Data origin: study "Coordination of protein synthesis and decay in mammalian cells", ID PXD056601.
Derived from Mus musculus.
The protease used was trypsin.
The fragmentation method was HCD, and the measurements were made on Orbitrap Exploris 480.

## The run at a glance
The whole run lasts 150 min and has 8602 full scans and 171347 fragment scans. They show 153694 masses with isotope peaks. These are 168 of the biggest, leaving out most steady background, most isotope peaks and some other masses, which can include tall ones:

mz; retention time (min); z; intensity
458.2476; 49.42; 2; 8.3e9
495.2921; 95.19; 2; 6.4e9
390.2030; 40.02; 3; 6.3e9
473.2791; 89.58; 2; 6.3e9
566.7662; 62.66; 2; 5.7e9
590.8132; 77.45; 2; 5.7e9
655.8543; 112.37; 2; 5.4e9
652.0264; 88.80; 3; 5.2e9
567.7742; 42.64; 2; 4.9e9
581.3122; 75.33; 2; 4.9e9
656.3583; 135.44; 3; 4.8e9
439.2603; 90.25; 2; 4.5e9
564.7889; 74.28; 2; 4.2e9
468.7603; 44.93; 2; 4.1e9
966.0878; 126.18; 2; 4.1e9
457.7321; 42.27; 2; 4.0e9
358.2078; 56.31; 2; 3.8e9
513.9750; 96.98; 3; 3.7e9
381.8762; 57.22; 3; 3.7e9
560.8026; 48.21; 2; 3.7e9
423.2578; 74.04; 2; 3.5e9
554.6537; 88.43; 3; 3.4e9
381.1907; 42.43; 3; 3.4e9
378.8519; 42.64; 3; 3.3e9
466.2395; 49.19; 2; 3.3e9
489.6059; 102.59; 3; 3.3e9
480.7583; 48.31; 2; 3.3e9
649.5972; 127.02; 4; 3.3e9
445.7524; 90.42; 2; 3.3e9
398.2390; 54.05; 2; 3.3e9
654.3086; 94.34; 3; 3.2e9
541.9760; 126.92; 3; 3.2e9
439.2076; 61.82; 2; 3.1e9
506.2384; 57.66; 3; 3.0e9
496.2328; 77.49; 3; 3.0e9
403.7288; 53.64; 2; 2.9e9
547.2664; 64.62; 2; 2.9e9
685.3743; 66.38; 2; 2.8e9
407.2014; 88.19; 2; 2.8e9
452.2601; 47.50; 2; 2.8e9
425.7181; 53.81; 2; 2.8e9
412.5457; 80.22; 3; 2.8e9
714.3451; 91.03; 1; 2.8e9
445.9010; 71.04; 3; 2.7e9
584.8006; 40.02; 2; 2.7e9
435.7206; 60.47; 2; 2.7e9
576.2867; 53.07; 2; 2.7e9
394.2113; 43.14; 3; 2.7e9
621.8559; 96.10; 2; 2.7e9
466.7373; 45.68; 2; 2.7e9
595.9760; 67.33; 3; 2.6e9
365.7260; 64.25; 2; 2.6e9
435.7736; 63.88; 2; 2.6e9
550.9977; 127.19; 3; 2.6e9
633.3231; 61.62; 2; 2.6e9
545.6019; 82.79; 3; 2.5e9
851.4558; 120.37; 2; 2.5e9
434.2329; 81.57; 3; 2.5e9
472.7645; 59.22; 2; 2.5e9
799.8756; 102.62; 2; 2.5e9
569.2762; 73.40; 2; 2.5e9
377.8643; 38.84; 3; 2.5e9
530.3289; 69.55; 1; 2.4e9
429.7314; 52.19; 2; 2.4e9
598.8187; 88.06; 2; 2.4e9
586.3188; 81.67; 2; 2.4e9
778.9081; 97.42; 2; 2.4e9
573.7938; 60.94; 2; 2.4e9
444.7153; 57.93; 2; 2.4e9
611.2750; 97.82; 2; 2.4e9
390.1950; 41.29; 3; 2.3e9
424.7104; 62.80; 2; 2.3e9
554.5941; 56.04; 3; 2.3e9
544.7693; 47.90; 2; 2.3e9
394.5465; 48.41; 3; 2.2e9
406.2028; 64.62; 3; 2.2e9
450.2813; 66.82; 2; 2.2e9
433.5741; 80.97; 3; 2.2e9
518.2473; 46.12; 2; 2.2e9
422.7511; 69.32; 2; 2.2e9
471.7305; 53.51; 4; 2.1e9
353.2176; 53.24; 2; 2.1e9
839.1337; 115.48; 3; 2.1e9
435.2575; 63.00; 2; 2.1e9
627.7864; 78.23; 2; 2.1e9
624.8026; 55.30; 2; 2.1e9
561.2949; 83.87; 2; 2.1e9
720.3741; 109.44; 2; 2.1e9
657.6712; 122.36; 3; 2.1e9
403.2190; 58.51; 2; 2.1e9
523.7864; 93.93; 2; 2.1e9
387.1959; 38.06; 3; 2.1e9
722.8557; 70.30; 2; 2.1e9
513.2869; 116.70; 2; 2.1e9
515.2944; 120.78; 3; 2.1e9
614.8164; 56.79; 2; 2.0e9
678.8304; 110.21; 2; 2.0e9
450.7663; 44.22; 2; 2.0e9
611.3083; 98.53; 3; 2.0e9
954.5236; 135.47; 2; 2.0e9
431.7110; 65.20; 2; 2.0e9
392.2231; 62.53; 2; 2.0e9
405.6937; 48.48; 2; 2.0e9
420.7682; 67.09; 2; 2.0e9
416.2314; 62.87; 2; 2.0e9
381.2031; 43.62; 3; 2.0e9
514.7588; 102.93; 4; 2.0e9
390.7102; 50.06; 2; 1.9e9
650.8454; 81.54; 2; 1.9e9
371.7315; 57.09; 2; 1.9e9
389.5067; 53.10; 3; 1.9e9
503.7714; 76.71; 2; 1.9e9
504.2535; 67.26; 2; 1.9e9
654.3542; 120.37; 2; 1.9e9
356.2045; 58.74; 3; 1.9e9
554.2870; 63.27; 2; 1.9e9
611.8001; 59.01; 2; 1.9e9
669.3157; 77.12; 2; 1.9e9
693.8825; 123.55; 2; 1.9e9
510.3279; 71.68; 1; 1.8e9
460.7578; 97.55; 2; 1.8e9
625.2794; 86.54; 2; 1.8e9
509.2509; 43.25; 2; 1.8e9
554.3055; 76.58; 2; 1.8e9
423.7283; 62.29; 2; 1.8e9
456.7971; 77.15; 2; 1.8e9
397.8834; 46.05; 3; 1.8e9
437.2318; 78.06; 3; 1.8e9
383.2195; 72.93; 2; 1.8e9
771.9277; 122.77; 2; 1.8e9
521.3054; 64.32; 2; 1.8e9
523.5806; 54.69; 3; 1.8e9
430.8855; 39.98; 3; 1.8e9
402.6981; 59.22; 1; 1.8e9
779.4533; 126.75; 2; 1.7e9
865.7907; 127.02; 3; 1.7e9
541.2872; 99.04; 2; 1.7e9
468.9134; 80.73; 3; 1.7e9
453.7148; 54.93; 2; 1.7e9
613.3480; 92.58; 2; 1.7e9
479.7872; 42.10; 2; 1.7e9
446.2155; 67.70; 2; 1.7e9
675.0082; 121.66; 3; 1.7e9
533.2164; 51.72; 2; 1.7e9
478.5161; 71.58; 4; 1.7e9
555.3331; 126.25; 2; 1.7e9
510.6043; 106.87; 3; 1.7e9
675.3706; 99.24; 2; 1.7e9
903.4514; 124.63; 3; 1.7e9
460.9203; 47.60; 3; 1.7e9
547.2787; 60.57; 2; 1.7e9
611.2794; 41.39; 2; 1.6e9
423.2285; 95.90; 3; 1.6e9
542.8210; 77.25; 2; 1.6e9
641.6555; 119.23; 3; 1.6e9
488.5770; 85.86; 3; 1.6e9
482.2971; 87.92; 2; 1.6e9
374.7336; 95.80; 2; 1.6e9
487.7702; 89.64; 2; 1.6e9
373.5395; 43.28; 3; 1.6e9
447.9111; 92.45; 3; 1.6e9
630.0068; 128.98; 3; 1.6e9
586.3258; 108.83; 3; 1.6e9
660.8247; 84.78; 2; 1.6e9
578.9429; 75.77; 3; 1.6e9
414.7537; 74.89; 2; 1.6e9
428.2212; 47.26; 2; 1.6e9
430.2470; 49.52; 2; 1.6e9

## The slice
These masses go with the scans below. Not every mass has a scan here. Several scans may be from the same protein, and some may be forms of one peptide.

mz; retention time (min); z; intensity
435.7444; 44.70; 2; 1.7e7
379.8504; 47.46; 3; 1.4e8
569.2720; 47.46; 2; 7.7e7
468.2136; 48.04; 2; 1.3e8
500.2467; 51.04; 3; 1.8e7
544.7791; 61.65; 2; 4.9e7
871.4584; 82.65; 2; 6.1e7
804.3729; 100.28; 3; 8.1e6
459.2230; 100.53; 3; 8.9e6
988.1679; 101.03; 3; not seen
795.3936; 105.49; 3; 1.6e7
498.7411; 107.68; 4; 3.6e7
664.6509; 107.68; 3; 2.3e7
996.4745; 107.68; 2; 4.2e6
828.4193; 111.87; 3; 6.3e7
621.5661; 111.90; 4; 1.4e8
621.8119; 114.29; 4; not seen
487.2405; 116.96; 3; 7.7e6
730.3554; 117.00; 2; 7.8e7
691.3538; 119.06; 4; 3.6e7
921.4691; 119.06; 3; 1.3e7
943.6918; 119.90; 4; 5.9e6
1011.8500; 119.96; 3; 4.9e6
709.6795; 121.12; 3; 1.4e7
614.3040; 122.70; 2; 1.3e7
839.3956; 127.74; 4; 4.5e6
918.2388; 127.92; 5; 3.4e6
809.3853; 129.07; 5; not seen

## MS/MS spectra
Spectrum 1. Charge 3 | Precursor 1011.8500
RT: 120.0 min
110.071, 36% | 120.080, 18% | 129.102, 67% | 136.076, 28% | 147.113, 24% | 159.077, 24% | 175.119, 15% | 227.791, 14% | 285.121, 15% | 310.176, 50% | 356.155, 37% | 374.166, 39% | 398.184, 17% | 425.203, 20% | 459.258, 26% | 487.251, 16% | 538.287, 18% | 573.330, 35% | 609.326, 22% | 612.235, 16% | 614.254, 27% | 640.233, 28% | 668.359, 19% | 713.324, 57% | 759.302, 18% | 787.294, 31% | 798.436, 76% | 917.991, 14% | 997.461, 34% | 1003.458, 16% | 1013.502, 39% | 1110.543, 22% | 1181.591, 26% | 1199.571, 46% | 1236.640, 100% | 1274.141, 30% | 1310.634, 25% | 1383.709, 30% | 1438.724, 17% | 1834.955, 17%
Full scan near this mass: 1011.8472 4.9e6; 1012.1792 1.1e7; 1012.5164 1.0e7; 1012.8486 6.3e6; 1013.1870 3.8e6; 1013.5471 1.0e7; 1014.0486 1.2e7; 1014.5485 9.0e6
Putative peptide: SAASGIPYHSEVPVSLKEAIC[Carbamidomethyl]EVALDYK - near certain, 99%
Source protein: Spectrin beta chain, non-erythrocytic 1 (Sptbn1, Q62261)
Assigned peaks: 147.113 [y1] | 310.176 [y2] | 425.203 [y3] | 538.287 [y4] | 609.326 [y5] | 997.461 [y8] | 1110.543 [y9] | 1181.591 [y10] | 1310.634 [y11] | 1438.724 [y12] | 1834.955 [y16] | 917.991 [y16^2+] | 1274.141 [y22^2+] | 159.077 [b2] | 374.166 [b5] | 487.251 [b6] | 1199.571 [b12] | 129.102 [y1-H2O] | 356.155 [b5-H2O] | 459.258 [a6] | 398.184 [int PYH] | 614.254 [int PYHSE] | 713.324 [int PYHSEV] | 110.071 [H immonium] | 136.076 [Y immonium]

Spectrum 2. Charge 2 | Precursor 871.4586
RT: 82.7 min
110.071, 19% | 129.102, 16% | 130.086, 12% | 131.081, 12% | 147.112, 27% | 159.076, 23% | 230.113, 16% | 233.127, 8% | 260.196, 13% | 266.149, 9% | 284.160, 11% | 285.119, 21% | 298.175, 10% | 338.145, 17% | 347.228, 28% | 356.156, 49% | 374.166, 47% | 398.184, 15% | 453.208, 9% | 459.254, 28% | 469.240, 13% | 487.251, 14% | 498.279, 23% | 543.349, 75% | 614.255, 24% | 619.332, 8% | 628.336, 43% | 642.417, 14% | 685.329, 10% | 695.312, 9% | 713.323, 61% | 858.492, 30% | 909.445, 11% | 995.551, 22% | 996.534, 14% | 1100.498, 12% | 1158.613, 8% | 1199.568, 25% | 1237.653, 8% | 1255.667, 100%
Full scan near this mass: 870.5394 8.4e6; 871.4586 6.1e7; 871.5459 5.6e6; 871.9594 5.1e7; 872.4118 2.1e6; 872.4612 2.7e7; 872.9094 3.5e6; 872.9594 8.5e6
Relative to scan 1, this peptide measures about 1291.63 Da lighter. Shared peaks include that scan's b2, b5, b6, b12 and y1. Moved by the same mass, divided by the ion's charge: that scan's y22^2+ to 628.336 (y11^2+ here).
Putative peptide: SAASGIPYHSEVPVSLK - near certain, 99%
Source protein: Spectrin beta chain, non-erythrocytic 1 (Sptbn1, Q62261)
Assigned peaks: 147.112 [y1] | 260.196 [y2] | 347.228 [y3] | 543.349 [y5] | 642.417 [y6] | 858.492 [y8] | 995.551 [y9] | 498.279 [y9^2+] | 1158.613 [y10] | 1255.667 [y11] | 628.336 [y11^2+] | 159.076 [b2] | 230.113 [b3] | 374.166 [b5] | 487.251 [b6] | 1100.498 [b11] | 1199.568 [b12] | 129.102 [y1-H2O] | 130.086 [y1-NH3] | 1237.653 [y11-H2O] | 619.332 [y11-H2O^2+] | 356.156 [b5-H2O] | 469.240 [b6-H2O] | 131.081 [a2] | 459.254 [a6] | 266.149 [int PVS-H2O] | 284.160 [int PVS] | 398.184 [int PYH] | 453.208 [int HSEV] | 614.255 [int PYHSE] | 713.323 [int PYHSEV] | 110.071 [H immonium]

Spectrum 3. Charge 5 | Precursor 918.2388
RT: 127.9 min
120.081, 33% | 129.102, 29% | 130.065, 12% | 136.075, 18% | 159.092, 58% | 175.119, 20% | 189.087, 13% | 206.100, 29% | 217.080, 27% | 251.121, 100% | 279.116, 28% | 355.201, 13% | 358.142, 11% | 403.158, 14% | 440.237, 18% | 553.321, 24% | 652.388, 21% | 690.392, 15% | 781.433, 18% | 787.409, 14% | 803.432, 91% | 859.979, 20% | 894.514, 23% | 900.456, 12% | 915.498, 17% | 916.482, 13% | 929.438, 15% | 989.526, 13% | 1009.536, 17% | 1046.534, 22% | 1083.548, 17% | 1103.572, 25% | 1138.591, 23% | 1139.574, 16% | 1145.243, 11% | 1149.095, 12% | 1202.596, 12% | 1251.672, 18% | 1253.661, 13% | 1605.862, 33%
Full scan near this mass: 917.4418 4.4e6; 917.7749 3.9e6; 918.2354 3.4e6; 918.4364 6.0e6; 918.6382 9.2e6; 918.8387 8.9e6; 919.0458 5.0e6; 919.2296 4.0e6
Putative peptide: MFSEADAC[Carbamidomethyl]ELWIDEKEQWLNNMQIPEKLEDLEVIQHR - very likely, 90%
Source protein: Spectrin beta chain, non-erythrocytic 1 (Sptbn1, Q62261)
Assigned peaks: 175.119 [y1] | 440.237 [y3] | 553.321 [y4] | 652.388 [y5] | 781.433 [y6] | 894.514 [y7] | 1009.536 [y8] | 1138.591 [y9] | 1251.672 [y10] | 690.392 [y11^2+] | 1605.862 [y13] | 803.432 [y13^2+] | 859.979 [y14^2+] | 989.526 [y16^2+] | 1046.534 [y17^2+] | 1103.572 [y18^2+] | 1145.243 [y27^3+] | 279.116 [b2] | 915.498 [y15-NH3^2+] | 251.121 [a2] | 189.087 [int SE-CO] | 217.080 [int SE] | 355.201 [int PEK] | 120.081 [F immonium] | 159.092 [W immonium]

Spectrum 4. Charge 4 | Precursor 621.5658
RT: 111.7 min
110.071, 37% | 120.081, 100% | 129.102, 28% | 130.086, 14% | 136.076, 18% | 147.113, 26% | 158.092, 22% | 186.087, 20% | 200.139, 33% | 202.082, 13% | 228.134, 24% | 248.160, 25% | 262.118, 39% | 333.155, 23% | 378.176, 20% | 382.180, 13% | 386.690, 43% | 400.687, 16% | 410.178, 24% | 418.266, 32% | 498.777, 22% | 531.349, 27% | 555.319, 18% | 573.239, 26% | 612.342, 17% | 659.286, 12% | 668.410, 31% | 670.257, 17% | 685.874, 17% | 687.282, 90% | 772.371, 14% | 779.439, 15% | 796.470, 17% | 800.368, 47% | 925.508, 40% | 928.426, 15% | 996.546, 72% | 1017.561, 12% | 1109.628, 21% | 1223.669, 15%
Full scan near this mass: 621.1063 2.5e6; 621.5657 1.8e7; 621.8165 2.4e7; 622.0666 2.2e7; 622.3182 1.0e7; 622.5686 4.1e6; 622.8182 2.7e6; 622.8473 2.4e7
Putative peptide: SNAHYNLQNAFNLAEQHLGLTK - near certain, 99%
Source protein: Spectrin beta chain, non-erythrocytic 1 (Sptbn1, Q62261)
Assigned peaks: 147.113 [y1] | 248.160 [y2] | 418.266 [y4] | 531.349 [y5] | 668.410 [y6] | 796.470 [y7] | 925.508 [y8] | 996.546 [y9] | 498.777 [y9^2+] | 1109.628 [y10] | 555.319 [y10^2+] | 1223.669 [y11] | 612.342 [y11^2+] | 685.874 [y12^2+] | 202.082 [b2] | 410.178 [b4] | 573.239 [b5] | 687.282 [b6] | 800.368 [b7] | 400.687 [b7^2+] | 928.426 [b8] | 129.102 [y1-H2O] | 130.086 [y1-NH3] | 779.439 [y7-NH3] | 670.257 [b6-NH3] | 382.180 [a4] | 659.286 [a6] | 772.371 [a7] | 158.092 [int NA-CO] | 186.087 [int NA] | 200.139 [int NL-CO] | 228.134 [int NL] | 262.118 [int FN] | 333.155 [int NAF] | 110.071 [H immonium] | 120.081 [F immonium] | 136.076 [Y immonium]

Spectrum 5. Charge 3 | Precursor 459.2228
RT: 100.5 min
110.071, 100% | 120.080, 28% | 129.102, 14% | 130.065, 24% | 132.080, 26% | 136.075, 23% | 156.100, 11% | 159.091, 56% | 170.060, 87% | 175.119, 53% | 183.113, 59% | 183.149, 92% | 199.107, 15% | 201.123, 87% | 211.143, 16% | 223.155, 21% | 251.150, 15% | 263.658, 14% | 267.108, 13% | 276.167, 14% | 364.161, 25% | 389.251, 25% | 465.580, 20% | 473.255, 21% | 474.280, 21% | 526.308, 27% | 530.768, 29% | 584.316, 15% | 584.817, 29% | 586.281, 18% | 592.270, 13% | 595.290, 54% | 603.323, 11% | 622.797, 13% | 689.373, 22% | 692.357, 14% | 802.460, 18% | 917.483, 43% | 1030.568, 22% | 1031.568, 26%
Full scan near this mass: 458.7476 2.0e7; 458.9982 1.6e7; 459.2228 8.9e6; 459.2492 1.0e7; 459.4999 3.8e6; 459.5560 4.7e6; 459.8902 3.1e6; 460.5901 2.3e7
Putative peptide: WEDRWEWLR - near certain, 99%
Source protein: Spectrin beta chain, non-erythrocytic 1 (Sptbn1, Q62261)
Assigned peaks: 175.119 [y1] | 474.280 [y3] | 603.323 [y4] | 473.255 [y6^2+] | 530.768 [y7^2+] | 595.290 [y8^2+] | 586.281 [y8-H2O^2+] | 592.270 [b8-H2O^2+] | 159.091 [W immonium]
Probably co-isolated: EVPIPEHIDIYHLTR, 4+, precursor 458.75. Ions: 276.167 [y2] | 389.251 [y3] | 526.308 [y4] | 689.373 [y5] | 802.460 [y6] | 917.483 [y7] | 1030.568 [y8]

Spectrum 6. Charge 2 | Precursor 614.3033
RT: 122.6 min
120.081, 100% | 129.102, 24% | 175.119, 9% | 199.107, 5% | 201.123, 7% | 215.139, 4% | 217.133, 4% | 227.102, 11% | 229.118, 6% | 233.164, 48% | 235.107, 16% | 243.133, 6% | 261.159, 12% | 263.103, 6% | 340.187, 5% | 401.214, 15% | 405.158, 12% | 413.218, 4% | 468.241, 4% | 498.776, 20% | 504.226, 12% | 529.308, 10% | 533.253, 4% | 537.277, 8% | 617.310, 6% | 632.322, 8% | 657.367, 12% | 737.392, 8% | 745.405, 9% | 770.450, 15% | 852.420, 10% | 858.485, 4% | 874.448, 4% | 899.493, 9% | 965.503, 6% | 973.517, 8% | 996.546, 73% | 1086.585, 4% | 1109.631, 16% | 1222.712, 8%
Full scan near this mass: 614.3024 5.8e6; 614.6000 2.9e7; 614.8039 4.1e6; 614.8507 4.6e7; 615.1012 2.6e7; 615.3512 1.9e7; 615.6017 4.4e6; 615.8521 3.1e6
Putative peptide: DFLDSLGFSAR - near certain, 99%
Source protein: Thymidylate synthase (Tyms, P07607)
Assigned peaks: 175.119 [y1] | 537.277 [y5] | 737.392 [y7] | 852.420 [y8] | 965.503 [y9] | 263.103 [b2] | 235.107 [a2] | 120.081 [F immonium]
Probably co-isolated: FLEVIKPFC[Carbamidomethyl]VILPEIQKPER, 4+, precursor 614.60. Ions: 261.159 [b2] | 401.214 [y3] | 529.308 [y4] | 657.367 [y5] | 770.450 [y6] | 899.493 [y7] | 996.546 [y8] | 1109.631 [y9] | 1222.712 [y10]

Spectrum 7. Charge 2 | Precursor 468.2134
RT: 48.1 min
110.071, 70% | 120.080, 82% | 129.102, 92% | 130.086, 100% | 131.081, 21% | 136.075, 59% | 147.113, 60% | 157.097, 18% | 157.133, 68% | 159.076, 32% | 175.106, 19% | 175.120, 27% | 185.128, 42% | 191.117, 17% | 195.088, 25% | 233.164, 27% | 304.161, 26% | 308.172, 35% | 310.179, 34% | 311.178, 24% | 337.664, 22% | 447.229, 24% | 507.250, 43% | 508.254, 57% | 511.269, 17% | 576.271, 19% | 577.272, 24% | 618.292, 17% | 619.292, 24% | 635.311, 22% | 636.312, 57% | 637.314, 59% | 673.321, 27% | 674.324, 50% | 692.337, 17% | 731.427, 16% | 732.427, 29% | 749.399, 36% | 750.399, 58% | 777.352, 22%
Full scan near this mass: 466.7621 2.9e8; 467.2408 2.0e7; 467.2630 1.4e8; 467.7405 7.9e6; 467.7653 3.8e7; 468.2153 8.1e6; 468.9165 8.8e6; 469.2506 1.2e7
Putative peptide: SAATWDER - toss-up, 40%; or none of these - toss-up, 60%
Source protein: Spectrin beta chain, non-erythrocytic 1 (Sptbn1, Q62261), if the peptide is right
Assigned peaks: 175.120 [y1] | 304.161 [y2] | 777.352 [y6] | 159.076 [b2] | 131.081 [a2]

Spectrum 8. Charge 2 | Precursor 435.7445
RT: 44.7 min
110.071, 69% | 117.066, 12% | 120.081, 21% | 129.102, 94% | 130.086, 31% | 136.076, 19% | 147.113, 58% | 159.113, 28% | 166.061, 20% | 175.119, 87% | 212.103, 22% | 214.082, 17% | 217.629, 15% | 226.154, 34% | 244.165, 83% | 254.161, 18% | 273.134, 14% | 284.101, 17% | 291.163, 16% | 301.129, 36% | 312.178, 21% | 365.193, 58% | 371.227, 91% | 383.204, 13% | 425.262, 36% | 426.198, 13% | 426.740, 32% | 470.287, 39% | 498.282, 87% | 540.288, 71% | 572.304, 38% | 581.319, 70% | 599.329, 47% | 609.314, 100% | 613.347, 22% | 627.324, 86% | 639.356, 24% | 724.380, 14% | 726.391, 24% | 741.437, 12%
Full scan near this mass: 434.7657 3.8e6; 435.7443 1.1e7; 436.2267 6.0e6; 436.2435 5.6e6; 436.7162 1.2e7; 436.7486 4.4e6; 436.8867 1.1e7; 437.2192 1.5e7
Putative peptide: EPRPFPK - near certain, 99%
Source protein: Thymidylate synthase (Tyms, P07607)
Assigned peaks: 147.113 [y1] | 244.165 [y2] | 741.437 [y6] | 371.227 [y6^2+] | 383.204 [b3] | 627.324 [b5] | 724.380 [b6] | 129.102 [y1-H2O] | 130.086 [y1-NH3] | 226.154 [y2-H2O] | 365.193 [b3-H2O] | 609.314 [b5-H2O] | 599.329 [a5] | 426.740 [precursor-H2O^2+] | 498.282 [int PRPF] | 120.081 [F immonium]

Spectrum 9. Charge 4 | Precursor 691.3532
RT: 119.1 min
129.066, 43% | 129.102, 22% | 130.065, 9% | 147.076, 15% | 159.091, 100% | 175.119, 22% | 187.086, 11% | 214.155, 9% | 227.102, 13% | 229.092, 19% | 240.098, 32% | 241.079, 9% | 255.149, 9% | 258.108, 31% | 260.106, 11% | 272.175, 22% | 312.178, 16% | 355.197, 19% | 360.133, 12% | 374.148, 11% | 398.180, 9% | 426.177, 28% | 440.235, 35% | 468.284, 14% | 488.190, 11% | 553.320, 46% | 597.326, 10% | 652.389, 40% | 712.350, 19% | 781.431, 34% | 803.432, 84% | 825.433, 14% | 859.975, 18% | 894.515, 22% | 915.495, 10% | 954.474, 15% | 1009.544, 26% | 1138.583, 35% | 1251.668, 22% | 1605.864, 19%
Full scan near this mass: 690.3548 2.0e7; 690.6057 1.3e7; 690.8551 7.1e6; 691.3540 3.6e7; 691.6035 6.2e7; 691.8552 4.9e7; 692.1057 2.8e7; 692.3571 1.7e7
Compared with scan 3, the neutral mass is about 1824.77 Da lighter. Recurring here: scan 3's y6, y7, y8, y9, y10, y13, y13^2+ and y14^2+.
Putative peptide: EQWLNNMQIPEKLEDLEVIQHR - near certain, 99%
Source protein: Spectrin beta chain, non-erythrocytic 1 (Sptbn1, Q62261)
Assigned peaks: 175.119 [y1] | 312.178 [y2] | 440.235 [y3] | 553.320 [y4] | 652.389 [y5] | 781.431 [y6] | 894.515 [y7] | 1009.544 [y8] | 1138.583 [y9] | 1251.668 [y10] | 1605.864 [y13] | 803.432 [y13^2+] | 859.975 [y14^2+] | 258.108 [b2] | 915.495 [y15-NH3^2+] | 240.098 [b2-H2O] | 241.079 [b2-NH3] | 426.177 [b3-H2O] | 227.102 [int PE] | 229.092 [int NN] | 260.106 [int MQ] | 355.197 [int PEK] | 360.133 [int NNM] | 374.148 [int NMQ] | 468.284 [int IPEK] | 488.190 [int NNMQ] | 597.326 [int PEKLE] | 712.350 [int PEKLED] | 159.091 [W immonium]

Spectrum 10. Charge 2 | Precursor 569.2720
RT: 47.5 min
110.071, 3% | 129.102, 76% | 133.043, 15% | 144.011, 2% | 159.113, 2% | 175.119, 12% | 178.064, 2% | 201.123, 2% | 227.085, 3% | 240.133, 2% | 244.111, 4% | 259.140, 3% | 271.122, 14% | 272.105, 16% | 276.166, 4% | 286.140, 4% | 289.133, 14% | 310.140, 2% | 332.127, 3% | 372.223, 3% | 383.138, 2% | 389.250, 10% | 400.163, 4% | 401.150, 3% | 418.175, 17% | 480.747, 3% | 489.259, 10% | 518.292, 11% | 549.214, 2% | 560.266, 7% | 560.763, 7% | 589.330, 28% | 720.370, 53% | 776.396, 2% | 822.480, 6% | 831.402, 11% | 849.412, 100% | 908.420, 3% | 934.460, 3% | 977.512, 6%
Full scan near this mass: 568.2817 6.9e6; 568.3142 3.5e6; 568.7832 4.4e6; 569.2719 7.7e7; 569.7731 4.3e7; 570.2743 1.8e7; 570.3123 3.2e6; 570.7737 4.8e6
Putative peptide: C[Carbamidomethyl]KEMAELTR - near certain, 99%
Source protein: Spectrin beta chain, non-erythrocytic 1 (Sptbn1, Q62261)
Assigned peaks: 175.119 [y1] | 276.166 [y2] | 389.250 [y3] | 518.292 [y4] | 589.330 [y5] | 720.370 [y6] | 849.412 [y7] | 977.512 [y8] | 489.259 [y8^2+] | 289.133 [b2] | 418.175 [b3] | 549.214 [b4] | 259.140 [y2-NH3] | 372.223 [y3-NH3] | 831.402 [y7-H2O] | 480.747 [y8-NH3^2+] | 271.122 [b2-H2O] | 272.105 [b2-NH3] | 400.163 [b3-H2O] | 401.150 [b3-NH3] | 133.043 [a1] | 560.266 [precursor-H2O^2+] | 560.763 [precursor-NH3^2+] | 332.127 [int EMA]

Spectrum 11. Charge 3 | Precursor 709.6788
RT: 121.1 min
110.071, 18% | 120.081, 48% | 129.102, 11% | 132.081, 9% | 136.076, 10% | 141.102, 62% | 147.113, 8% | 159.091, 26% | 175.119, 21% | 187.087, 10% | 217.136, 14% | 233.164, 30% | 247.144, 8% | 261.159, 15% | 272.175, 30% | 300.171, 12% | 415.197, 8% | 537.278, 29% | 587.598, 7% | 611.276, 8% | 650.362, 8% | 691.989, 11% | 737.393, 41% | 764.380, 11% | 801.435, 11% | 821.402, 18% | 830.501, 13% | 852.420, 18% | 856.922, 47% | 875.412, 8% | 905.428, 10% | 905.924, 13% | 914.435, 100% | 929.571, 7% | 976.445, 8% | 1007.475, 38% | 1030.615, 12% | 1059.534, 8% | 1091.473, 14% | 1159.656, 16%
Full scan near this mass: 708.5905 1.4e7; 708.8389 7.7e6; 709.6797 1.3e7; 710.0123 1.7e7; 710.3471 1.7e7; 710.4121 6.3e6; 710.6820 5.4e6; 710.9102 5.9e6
Against scan 6, this peptide measures about 899.42 Da heavier. Shared peaks include scan 6's y1, y5, y7 and y8.
Putative peptide: IWDANGSRDFLDSLGFSAR - near certain, 99%
Source protein: Thymidylate synthase (Tyms, P07607)
Assigned peaks: 175.119 [y1] | 537.278 [y5] | 650.362 [y6] | 737.393 [y7] | 852.420 [y8] | 764.380 [y14^2+] | 821.402 [y15^2+] | 856.922 [y16^2+] | 914.435 [y17^2+] | 1007.475 [y18^2+] | 300.171 [b2] | 415.197 [b3] | 905.428 [y17-H2O^2+] | 905.924 [y17-NH3^2+] | 272.175 [a2] | 233.164 [int FL-CO] | 261.159 [int FL] | 120.081 [F immonium] | 159.091 [W immonium]

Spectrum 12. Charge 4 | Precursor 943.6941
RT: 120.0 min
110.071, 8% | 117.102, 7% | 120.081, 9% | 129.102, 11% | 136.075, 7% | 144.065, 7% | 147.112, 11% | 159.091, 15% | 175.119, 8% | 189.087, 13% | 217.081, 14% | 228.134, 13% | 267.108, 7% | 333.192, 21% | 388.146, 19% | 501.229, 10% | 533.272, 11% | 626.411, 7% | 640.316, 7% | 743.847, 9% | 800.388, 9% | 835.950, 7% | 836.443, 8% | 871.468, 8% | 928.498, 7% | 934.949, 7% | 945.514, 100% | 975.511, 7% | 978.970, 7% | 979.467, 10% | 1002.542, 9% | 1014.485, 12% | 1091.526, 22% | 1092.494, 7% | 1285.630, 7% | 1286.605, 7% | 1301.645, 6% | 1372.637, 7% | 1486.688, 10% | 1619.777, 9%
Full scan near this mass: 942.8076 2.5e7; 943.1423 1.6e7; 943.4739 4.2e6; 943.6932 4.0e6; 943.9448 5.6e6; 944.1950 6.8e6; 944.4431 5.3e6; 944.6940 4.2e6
Putative peptide: DTGNIGQERVDTVNNMADELINSGHSDAATIAEWK - very likely, 90%
Source protein: Spectrin beta chain, non-erythrocytic 1 (Sptbn1, Q62261)
Assigned peaks: 147.112 [y1] | 333.192 [y2] | 533.272 [y4] | 1091.526 [y10] | 1372.637 [y13] | 1486.688 [y14] | 743.847 [y14^2+] | 800.388 [y15^2+] | 978.970 [y18^2+] | 1014.485 [y19^2+] | 217.081 [b2] | 388.146 [b4] | 501.229 [b5] | 1286.605 [b12] | 129.102 [y1-H2O] | 871.468 [y8-H2O] | 189.087 [a2] | 228.134 [int NI] | 110.071 [H immonium] | 159.091 [W immonium] | 979.467 [y18^2+ M+1]

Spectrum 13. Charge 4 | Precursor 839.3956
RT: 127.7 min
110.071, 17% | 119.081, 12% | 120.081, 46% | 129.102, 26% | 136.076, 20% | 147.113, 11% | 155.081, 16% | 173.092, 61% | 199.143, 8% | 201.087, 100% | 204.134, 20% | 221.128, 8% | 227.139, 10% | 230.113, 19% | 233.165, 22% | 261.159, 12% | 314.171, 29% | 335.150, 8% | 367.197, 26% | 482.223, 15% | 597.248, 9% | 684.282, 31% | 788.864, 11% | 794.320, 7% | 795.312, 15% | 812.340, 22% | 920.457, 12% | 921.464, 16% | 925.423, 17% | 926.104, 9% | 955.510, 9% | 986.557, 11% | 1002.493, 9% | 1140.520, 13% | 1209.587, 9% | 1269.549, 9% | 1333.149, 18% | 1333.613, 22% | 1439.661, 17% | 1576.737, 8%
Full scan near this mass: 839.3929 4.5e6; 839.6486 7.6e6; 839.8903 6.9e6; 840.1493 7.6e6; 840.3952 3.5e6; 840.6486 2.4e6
Putative peptide: AELFTQSC[Carbamidomethyl]ADLDKWLHGLESQIQSDDYGK - near certain, 99%
Source protein: Spectrin beta chain, non-erythrocytic 1 (Sptbn1, Q62261)
Assigned peaks: 147.113 [y1] | 204.134 [y2] | 367.197 [y3] | 482.223 [y4] | 597.248 [y5] | 684.282 [y6] | 812.340 [y7] | 925.423 [y8] | 1140.520 [y10] | 1269.549 [y11] | 1439.661 [y13] | 788.864 [y14^2+] | 1002.493 [y17^2+] | 1209.587 [y21^2+] | 201.087 [b2] | 314.171 [b3] | 129.102 [y1-H2O] | 795.312 [y7-NH3] | 173.092 [a2] | 230.113 [int TQ] | 233.165 [int LF-CO] | 261.159 [int LF] | 110.071 [H immonium] | 120.081 [F immonium] | 136.076 [Y immonium]

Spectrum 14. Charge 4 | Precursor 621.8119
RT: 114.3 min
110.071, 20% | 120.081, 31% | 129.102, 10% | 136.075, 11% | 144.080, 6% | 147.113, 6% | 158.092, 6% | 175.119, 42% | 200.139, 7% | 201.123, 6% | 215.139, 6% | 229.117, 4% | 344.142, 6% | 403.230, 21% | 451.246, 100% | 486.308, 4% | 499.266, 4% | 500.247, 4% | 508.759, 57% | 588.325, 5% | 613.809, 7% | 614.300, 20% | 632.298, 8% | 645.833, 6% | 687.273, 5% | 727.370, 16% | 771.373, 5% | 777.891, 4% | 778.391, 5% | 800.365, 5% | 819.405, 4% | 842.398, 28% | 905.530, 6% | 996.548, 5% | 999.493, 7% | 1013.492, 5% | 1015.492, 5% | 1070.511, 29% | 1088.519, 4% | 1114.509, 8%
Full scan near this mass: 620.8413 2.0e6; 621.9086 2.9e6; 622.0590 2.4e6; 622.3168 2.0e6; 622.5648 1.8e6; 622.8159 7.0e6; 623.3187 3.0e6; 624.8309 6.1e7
Putative peptide: SNAHYNLQN[Deamidated]AFNLAEQHLGLTK - long shot, 15%; or SNAHYNLQNAFN[Deamidated]LAEQHLGLTK - long shot, 15%; or SNAHYNLQ[Deamidated]NAFNLAEQHLGLTK - long shot, 10%; or SNAHYNLQNAFNLAEQHLGLTK at M+1 - long shot, 5%; or none of these - toss-up, 55%
Source protein: Spectrin beta chain, non-erythrocytic 1 (Sptbn1, Q62261), if the peptide is right
Assigned peaks for the leading candidate: 147.113 [y1] | 996.548 [y9] | 687.273 [b6] | 344.142 [b6^2+] | 800.365 [b7] | 1114.509 [b10] | 129.102 [y1-H2O] | 201.123 [y4-NH3^2+] | 771.373 [b14-H2O^2+] | 110.071 [H immonium] | 120.081 [F immonium] | 136.075 [Y immonium]

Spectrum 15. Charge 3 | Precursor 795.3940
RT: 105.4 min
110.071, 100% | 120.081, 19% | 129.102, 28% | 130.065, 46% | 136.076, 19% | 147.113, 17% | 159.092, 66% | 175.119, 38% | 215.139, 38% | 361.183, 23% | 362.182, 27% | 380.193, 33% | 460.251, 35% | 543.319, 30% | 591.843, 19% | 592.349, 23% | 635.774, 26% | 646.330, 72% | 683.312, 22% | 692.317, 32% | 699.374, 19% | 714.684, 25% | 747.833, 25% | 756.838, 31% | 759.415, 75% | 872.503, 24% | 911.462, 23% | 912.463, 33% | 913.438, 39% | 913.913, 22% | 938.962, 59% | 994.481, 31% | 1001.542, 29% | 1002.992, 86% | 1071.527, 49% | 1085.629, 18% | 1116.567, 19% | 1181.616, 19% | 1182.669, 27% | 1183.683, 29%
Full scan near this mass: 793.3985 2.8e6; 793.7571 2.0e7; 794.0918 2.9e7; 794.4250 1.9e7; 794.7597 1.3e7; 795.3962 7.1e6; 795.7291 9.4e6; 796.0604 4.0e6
Putative peptide: EIHQFNRDVEDEILWVGER - near certain, 99%
Source protein: Spectrin beta chain, non-erythrocytic 1 (Sptbn1, Q62261)
Assigned peaks: 175.119 [y1] | 361.183 [y3] | 460.251 [y4] | 646.330 [y5] | 759.415 [y6] | 872.503 [y7] | 1001.542 [y8] | 1116.567 [y9] | 938.962 [y15^2+] | 1002.992 [y16^2+] | 1071.527 [y17^2+] | 714.684 [y17^3+] | 380.193 [b3] | 692.317 [b11^2+] | 756.838 [b12^2+] | 994.481 [y16-NH3^2+] | 362.182 [b3-H2O] | 683.312 [b11-H2O^2+] | 747.833 [b12-H2O^2+] | 215.139 [a2] | 110.071 [H immonium] | 120.081 [F immonium] | 159.092 [W immonium]

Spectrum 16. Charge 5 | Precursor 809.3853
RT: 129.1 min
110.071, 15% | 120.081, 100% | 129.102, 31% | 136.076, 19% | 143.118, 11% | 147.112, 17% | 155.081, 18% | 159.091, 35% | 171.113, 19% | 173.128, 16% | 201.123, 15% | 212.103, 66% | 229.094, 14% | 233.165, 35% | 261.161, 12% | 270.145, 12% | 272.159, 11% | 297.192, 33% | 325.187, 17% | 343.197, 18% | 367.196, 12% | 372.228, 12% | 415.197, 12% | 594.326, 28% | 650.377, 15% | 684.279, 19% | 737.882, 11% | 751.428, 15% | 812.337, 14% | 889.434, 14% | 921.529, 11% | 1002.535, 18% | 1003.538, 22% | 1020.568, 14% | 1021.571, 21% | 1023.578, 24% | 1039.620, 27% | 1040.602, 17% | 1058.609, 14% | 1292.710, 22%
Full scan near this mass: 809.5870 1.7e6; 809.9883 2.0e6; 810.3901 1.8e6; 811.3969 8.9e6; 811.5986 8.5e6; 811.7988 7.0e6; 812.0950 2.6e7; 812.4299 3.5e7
Against scan 13, this peptide measures about 688.34 Da heavier. The peaks in common include that scan's y1, y3, y6 and y7. Shifted by that mass: that scan's b2 to 889.434 (b8 here).
Putative peptide: LFDANKAELFTQSC[Carbamidomethyl]ADLDKWLHGLESQIQSDDYGK - toss-up, 60%; or none of these - toss-up, 40%
Source protein: Spectrin beta chain, non-erythrocytic 1 (Sptbn1, Q62261), if the peptide is right
Assigned peaks: 147.112 [y1] | 367.196 [y3] | 684.279 [y6] | 812.337 [y7] | 261.161 [b2] | 889.434 [b8] | 1002.535 [b9] | 129.102 [y1-H2O] | 233.165 [a2] | 110.071 [H immonium] | 120.081 [F immonium] | 136.076 [Y immonium] | 159.091 [W immonium] | 1003.538 [b9 M+1]

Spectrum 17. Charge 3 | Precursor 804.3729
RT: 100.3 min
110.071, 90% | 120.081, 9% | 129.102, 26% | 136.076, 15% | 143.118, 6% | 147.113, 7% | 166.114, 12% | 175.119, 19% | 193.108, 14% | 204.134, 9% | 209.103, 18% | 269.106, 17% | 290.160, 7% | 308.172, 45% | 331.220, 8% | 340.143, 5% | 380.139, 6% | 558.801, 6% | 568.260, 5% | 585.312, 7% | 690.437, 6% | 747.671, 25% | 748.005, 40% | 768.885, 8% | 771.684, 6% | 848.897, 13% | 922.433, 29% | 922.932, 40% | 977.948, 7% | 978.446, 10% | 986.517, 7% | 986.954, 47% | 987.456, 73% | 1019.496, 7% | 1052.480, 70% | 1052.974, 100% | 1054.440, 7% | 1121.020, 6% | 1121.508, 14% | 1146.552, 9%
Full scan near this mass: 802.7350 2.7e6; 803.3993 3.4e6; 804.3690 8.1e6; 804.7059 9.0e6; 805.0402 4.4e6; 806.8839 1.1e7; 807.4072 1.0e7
Putative peptide: VAHMEFC[Carbamidomethyl]YQELC[Carbamidomethyl]QLAAERR - near certain, 99%
Source protein: Spectrin beta chain, non-erythrocytic 1 (Sptbn1, Q62261)
Assigned peaks: 175.119 [y1] | 331.220 [y2] | 166.114 [y2^2+] | 558.801 [y9^2+] | 768.885 [y12^2+] | 848.897 [y13^2+] | 922.433 [y14^2+] | 986.954 [y15^2+] | 1052.480 [y16^2+] | 747.671 [y17^3+] | 308.172 [b3] | 568.260 [b5] | 585.312 [y5-NH3] | 977.948 [y15-H2O^2+] | 978.446 [y15-NH3^2+] | 290.160 [b3-H2O] | 143.118 [a2] | 209.103 [int AH] | 269.106 [int HM] | 340.143 [int AHM] | 110.071 [H immonium] | 120.081 [F immonium] | 136.076 [Y immonium] | 748.005 [y17^3+ M+1] | 922.932 [y14^2+ M+1] | 987.456 [y15^2+ M+1] | 1052.974 [y16^2+ M+1]

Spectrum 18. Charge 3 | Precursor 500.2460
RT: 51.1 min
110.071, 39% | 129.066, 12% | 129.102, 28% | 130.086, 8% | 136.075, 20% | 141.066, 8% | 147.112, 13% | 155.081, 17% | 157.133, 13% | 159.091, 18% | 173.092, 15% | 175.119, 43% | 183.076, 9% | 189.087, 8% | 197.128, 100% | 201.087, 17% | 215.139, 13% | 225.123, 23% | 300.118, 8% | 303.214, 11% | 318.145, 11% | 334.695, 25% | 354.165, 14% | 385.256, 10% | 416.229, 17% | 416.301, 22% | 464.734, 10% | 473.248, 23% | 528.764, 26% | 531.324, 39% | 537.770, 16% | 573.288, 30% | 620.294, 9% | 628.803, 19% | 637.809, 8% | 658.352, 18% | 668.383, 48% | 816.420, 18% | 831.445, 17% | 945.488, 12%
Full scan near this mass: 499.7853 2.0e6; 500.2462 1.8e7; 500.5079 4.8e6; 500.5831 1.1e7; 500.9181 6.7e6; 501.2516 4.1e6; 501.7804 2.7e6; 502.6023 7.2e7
Putative peptide: ELE[Dehydrated]AENYHDIKR - toss-up, 45%; or E[Dehydrated]LEAENYHDIKR - toss-up, 40%; or none of these - long shot, 15%
Localization is not certain.
Source protein: Spectrin beta chain, non-erythrocytic 1 (Sptbn1, Q62261)
Assigned peaks for the leading candidate: 175.119 [y1] | 303.214 [y2] | 416.301 [y3] | 531.324 [y4] | 668.383 [y5] | 334.695 [y5^2+] | 831.445 [y6] | 416.229 [y6^2+] | 945.488 [y7] | 473.248 [y7^2+] | 537.770 [y8^2+] | 573.288 [y9^2+] | 628.803 [y10^2+] | 354.165 [b3] | 464.734 [y7-NH3^2+] | 528.764 [y8-H2O^2+] | 620.294 [y10-NH3^2+] | 225.123 [b2-H2O] | 215.139 [a2] | 155.081 [int E[Dehydrated]A-CO] | 173.092 [int AE-CO] | 183.076 [int E[Dehydrated]A] | 201.087 [int AE] | 110.071 [H immonium] | 136.075 [Y immonium]

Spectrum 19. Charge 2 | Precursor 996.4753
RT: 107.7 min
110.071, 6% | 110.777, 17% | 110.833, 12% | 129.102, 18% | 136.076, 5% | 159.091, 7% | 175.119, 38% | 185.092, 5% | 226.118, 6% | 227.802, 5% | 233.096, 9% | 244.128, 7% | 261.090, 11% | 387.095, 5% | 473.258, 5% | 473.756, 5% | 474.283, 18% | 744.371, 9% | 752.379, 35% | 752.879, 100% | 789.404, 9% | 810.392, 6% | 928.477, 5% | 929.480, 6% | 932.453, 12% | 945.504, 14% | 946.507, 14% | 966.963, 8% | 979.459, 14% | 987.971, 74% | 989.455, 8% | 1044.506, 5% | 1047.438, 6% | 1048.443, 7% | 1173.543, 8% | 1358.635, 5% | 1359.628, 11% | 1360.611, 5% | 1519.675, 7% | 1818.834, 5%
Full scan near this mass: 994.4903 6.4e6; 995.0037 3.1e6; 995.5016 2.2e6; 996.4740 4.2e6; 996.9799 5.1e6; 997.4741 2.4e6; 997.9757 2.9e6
Putative peptide: EMIDKWEDRWEWLR - very likely, 90%
Source protein: Spectrin beta chain, non-erythrocytic 1 (Sptbn1, Q62261)
Assigned peaks: 175.119 [y1] | 474.283 [y3] | 789.404 [y5] | 945.504 [y6] | 752.379 [y10^2+] | 261.090 [b2] | 1047.438 [b8] | 928.477 [y6-NH3] | 1358.635 [y9-NH3] | 233.096 [a2] | 244.128 [int DK] | 159.091 [W immonium] | 946.507 [y6 M+1] | 1048.443 [b8 M+1]

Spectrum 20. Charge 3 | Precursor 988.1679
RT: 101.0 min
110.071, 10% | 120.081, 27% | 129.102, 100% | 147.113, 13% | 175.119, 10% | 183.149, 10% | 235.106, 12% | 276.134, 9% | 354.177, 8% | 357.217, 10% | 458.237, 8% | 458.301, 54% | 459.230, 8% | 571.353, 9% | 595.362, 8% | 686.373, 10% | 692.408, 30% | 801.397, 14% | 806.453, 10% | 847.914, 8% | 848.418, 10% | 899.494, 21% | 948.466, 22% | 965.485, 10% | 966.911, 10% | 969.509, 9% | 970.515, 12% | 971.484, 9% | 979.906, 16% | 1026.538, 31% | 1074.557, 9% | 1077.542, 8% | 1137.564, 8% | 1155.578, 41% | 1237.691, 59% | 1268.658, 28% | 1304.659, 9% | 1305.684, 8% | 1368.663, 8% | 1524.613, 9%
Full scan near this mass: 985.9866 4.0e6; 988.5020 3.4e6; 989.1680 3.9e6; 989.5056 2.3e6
Putative peptide: KVETIDDFKVEDFQIEGYNPHPTIK - near certain, 99%
Source protein: Thymidylate synthase (Tyms, P07607)
Assigned peaks: 147.113 [y1] | 458.301 [y4] | 595.362 [y5] | 692.408 [y6] | 806.453 [y7] | 969.509 [y8] | 1026.538 [y9] | 1155.578 [y10] | 1268.658 [y11] | 357.217 [b3] | 571.353 [b5] | 686.373 [b6] | 801.397 [b7] | 948.466 [b8] | 1304.659 [b11] | 847.914 [b14^2+] | 129.102 [y1-H2O] | 1137.564 [y10-H2O] | 276.134 [int FQ] | 110.071 [H immonium] | 120.081 [F immonium] | 848.418 [b14^2+ M+1]

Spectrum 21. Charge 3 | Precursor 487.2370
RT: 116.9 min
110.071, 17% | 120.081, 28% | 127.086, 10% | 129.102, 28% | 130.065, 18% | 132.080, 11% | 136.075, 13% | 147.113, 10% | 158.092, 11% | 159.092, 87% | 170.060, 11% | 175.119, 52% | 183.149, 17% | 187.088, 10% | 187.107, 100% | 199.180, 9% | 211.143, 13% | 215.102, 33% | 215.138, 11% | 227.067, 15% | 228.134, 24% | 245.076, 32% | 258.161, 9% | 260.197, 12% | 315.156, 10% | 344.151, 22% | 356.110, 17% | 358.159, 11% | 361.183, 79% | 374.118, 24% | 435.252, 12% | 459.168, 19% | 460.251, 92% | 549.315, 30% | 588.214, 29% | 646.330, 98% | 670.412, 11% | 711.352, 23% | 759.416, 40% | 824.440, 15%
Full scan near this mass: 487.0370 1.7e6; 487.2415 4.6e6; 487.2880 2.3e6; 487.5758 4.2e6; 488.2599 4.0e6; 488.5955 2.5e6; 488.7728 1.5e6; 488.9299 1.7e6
Relative to scan 15, the neutral mass is about 924.47 Da lighter. Shared peaks include that scan's y1, y3, y4, y5 and y6.
Putative peptide: DVEDEILWVGER - very likely, 90%
Source protein: Spectrin beta chain, non-erythrocytic 1 (Sptbn1, Q62261)
Assigned peaks: 175.119 [y1] | 361.183 [y3] | 460.251 [y4] | 646.330 [y5] | 759.416 [y6] | 215.102 [b2] | 459.168 [b4] | 588.214 [b5] | 158.092 [y1-NH3] | 315.156 [y5-NH3^2+] | 187.107 [a2] | 227.067 [int ED-H2O] | 245.076 [int ED] | 356.110 [int EDE-H2O] | 358.159 [int DEI] | 374.118 [int EDE] | 159.092 [W immonium]

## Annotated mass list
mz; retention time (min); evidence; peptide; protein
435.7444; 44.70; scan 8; EPRPFPK; Tyms
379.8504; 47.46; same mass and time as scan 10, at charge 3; C[Carbamidomethyl]KEMAELTR; Sptbn1
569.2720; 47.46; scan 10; C[Carbamidomethyl]KEMAELTR; Sptbn1
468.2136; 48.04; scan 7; SAATWDER (only a guess); Sptbn1, if the peptide is right
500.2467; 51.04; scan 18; ELE[Dehydrated]AENYHDIKR (site uncertain); Sptbn1
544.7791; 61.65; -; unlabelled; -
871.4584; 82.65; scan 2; SAASGIPYHSEVPVSLK; Sptbn1
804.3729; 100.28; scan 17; VAHMEFC[Carbamidomethyl]YQELC[Carbamidomethyl]QLAAERR; Sptbn1
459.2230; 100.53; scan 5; WEDRWEWLR; Sptbn1
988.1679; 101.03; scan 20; KVETIDDFKVEDFQIEGYNPHPTIK; Tyms
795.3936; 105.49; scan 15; EIHQFNRDVEDEILWVGER; Sptbn1
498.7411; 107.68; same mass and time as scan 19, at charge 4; EMIDKWEDRWEWLR; Sptbn1
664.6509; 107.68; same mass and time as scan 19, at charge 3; EMIDKWEDRWEWLR; Sptbn1
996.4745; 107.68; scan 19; EMIDKWEDRWEWLR; Sptbn1
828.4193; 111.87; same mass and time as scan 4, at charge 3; SNAHYNLQNAFNLAEQHLGLTK; Sptbn1
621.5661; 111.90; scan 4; SNAHYNLQNAFNLAEQHLGLTK; Sptbn1
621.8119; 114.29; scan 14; SNAHYNLQN[Deamidated]AFNLAEQHLGLTK (only a guess); Sptbn1, if the peptide is right
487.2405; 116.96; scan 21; DVEDEILWVGER; Sptbn1
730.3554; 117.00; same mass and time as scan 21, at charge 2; DVEDEILWVGER; Sptbn1
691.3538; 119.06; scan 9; EQWLNNMQIPEKLEDLEVIQHR; Sptbn1
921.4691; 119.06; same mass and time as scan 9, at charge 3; EQWLNNMQIPEKLEDLEVIQHR; Sptbn1
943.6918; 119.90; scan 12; DTGNIGQERVDTVNNMADELINSGHSDAATIAEWK; Sptbn1
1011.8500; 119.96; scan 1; SAASGIPYHSEVPVSLKEAIC[Carbamidomethyl]EVALDYK; Sptbn1
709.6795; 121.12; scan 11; IWDANGSRDFLDSLGFSAR; Tyms
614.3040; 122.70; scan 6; DFLDSLGFSAR; Tyms
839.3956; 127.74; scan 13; AELFTQSC[Carbamidomethyl]ADLDKWLHGLESQIQSDDYGK; Sptbn1
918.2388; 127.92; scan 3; MFSEADAC[Carbamidomethyl]ELWIDEKEQWLNNMQIPEKLEDLEVIQHR; Sptbn1
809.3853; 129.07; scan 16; LFDANKAELFTQSC[Carbamidomethyl]ADLDKWLHGLESQIQSDDYGK (uncertain); Sptbn1, if the peptide is right

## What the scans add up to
- Scans 1, 2, 3, 4, 5, 9, 10, 12, 13, 15, 17, 18, 19 and 21: 14 peptides of Spectrin beta chain, non-erythrocytic 1 (Sptbn1, Q62261). These scans cover residues 228-249, 487-498, 613-631, 831-839, 854-890, 1382-1410, 1486-1504, 1746-1780, 2001-2014 and 2241-2268 of its 2363 residues. Scans 7, 14 and 16 may belong here too.
- Scans 6, 8, 11 and 20: 4 peptides of Thymidylate synthase (Tyms, P07607). These scans cover residues 102-120, 266-272 and 278-302 of its 307 residues.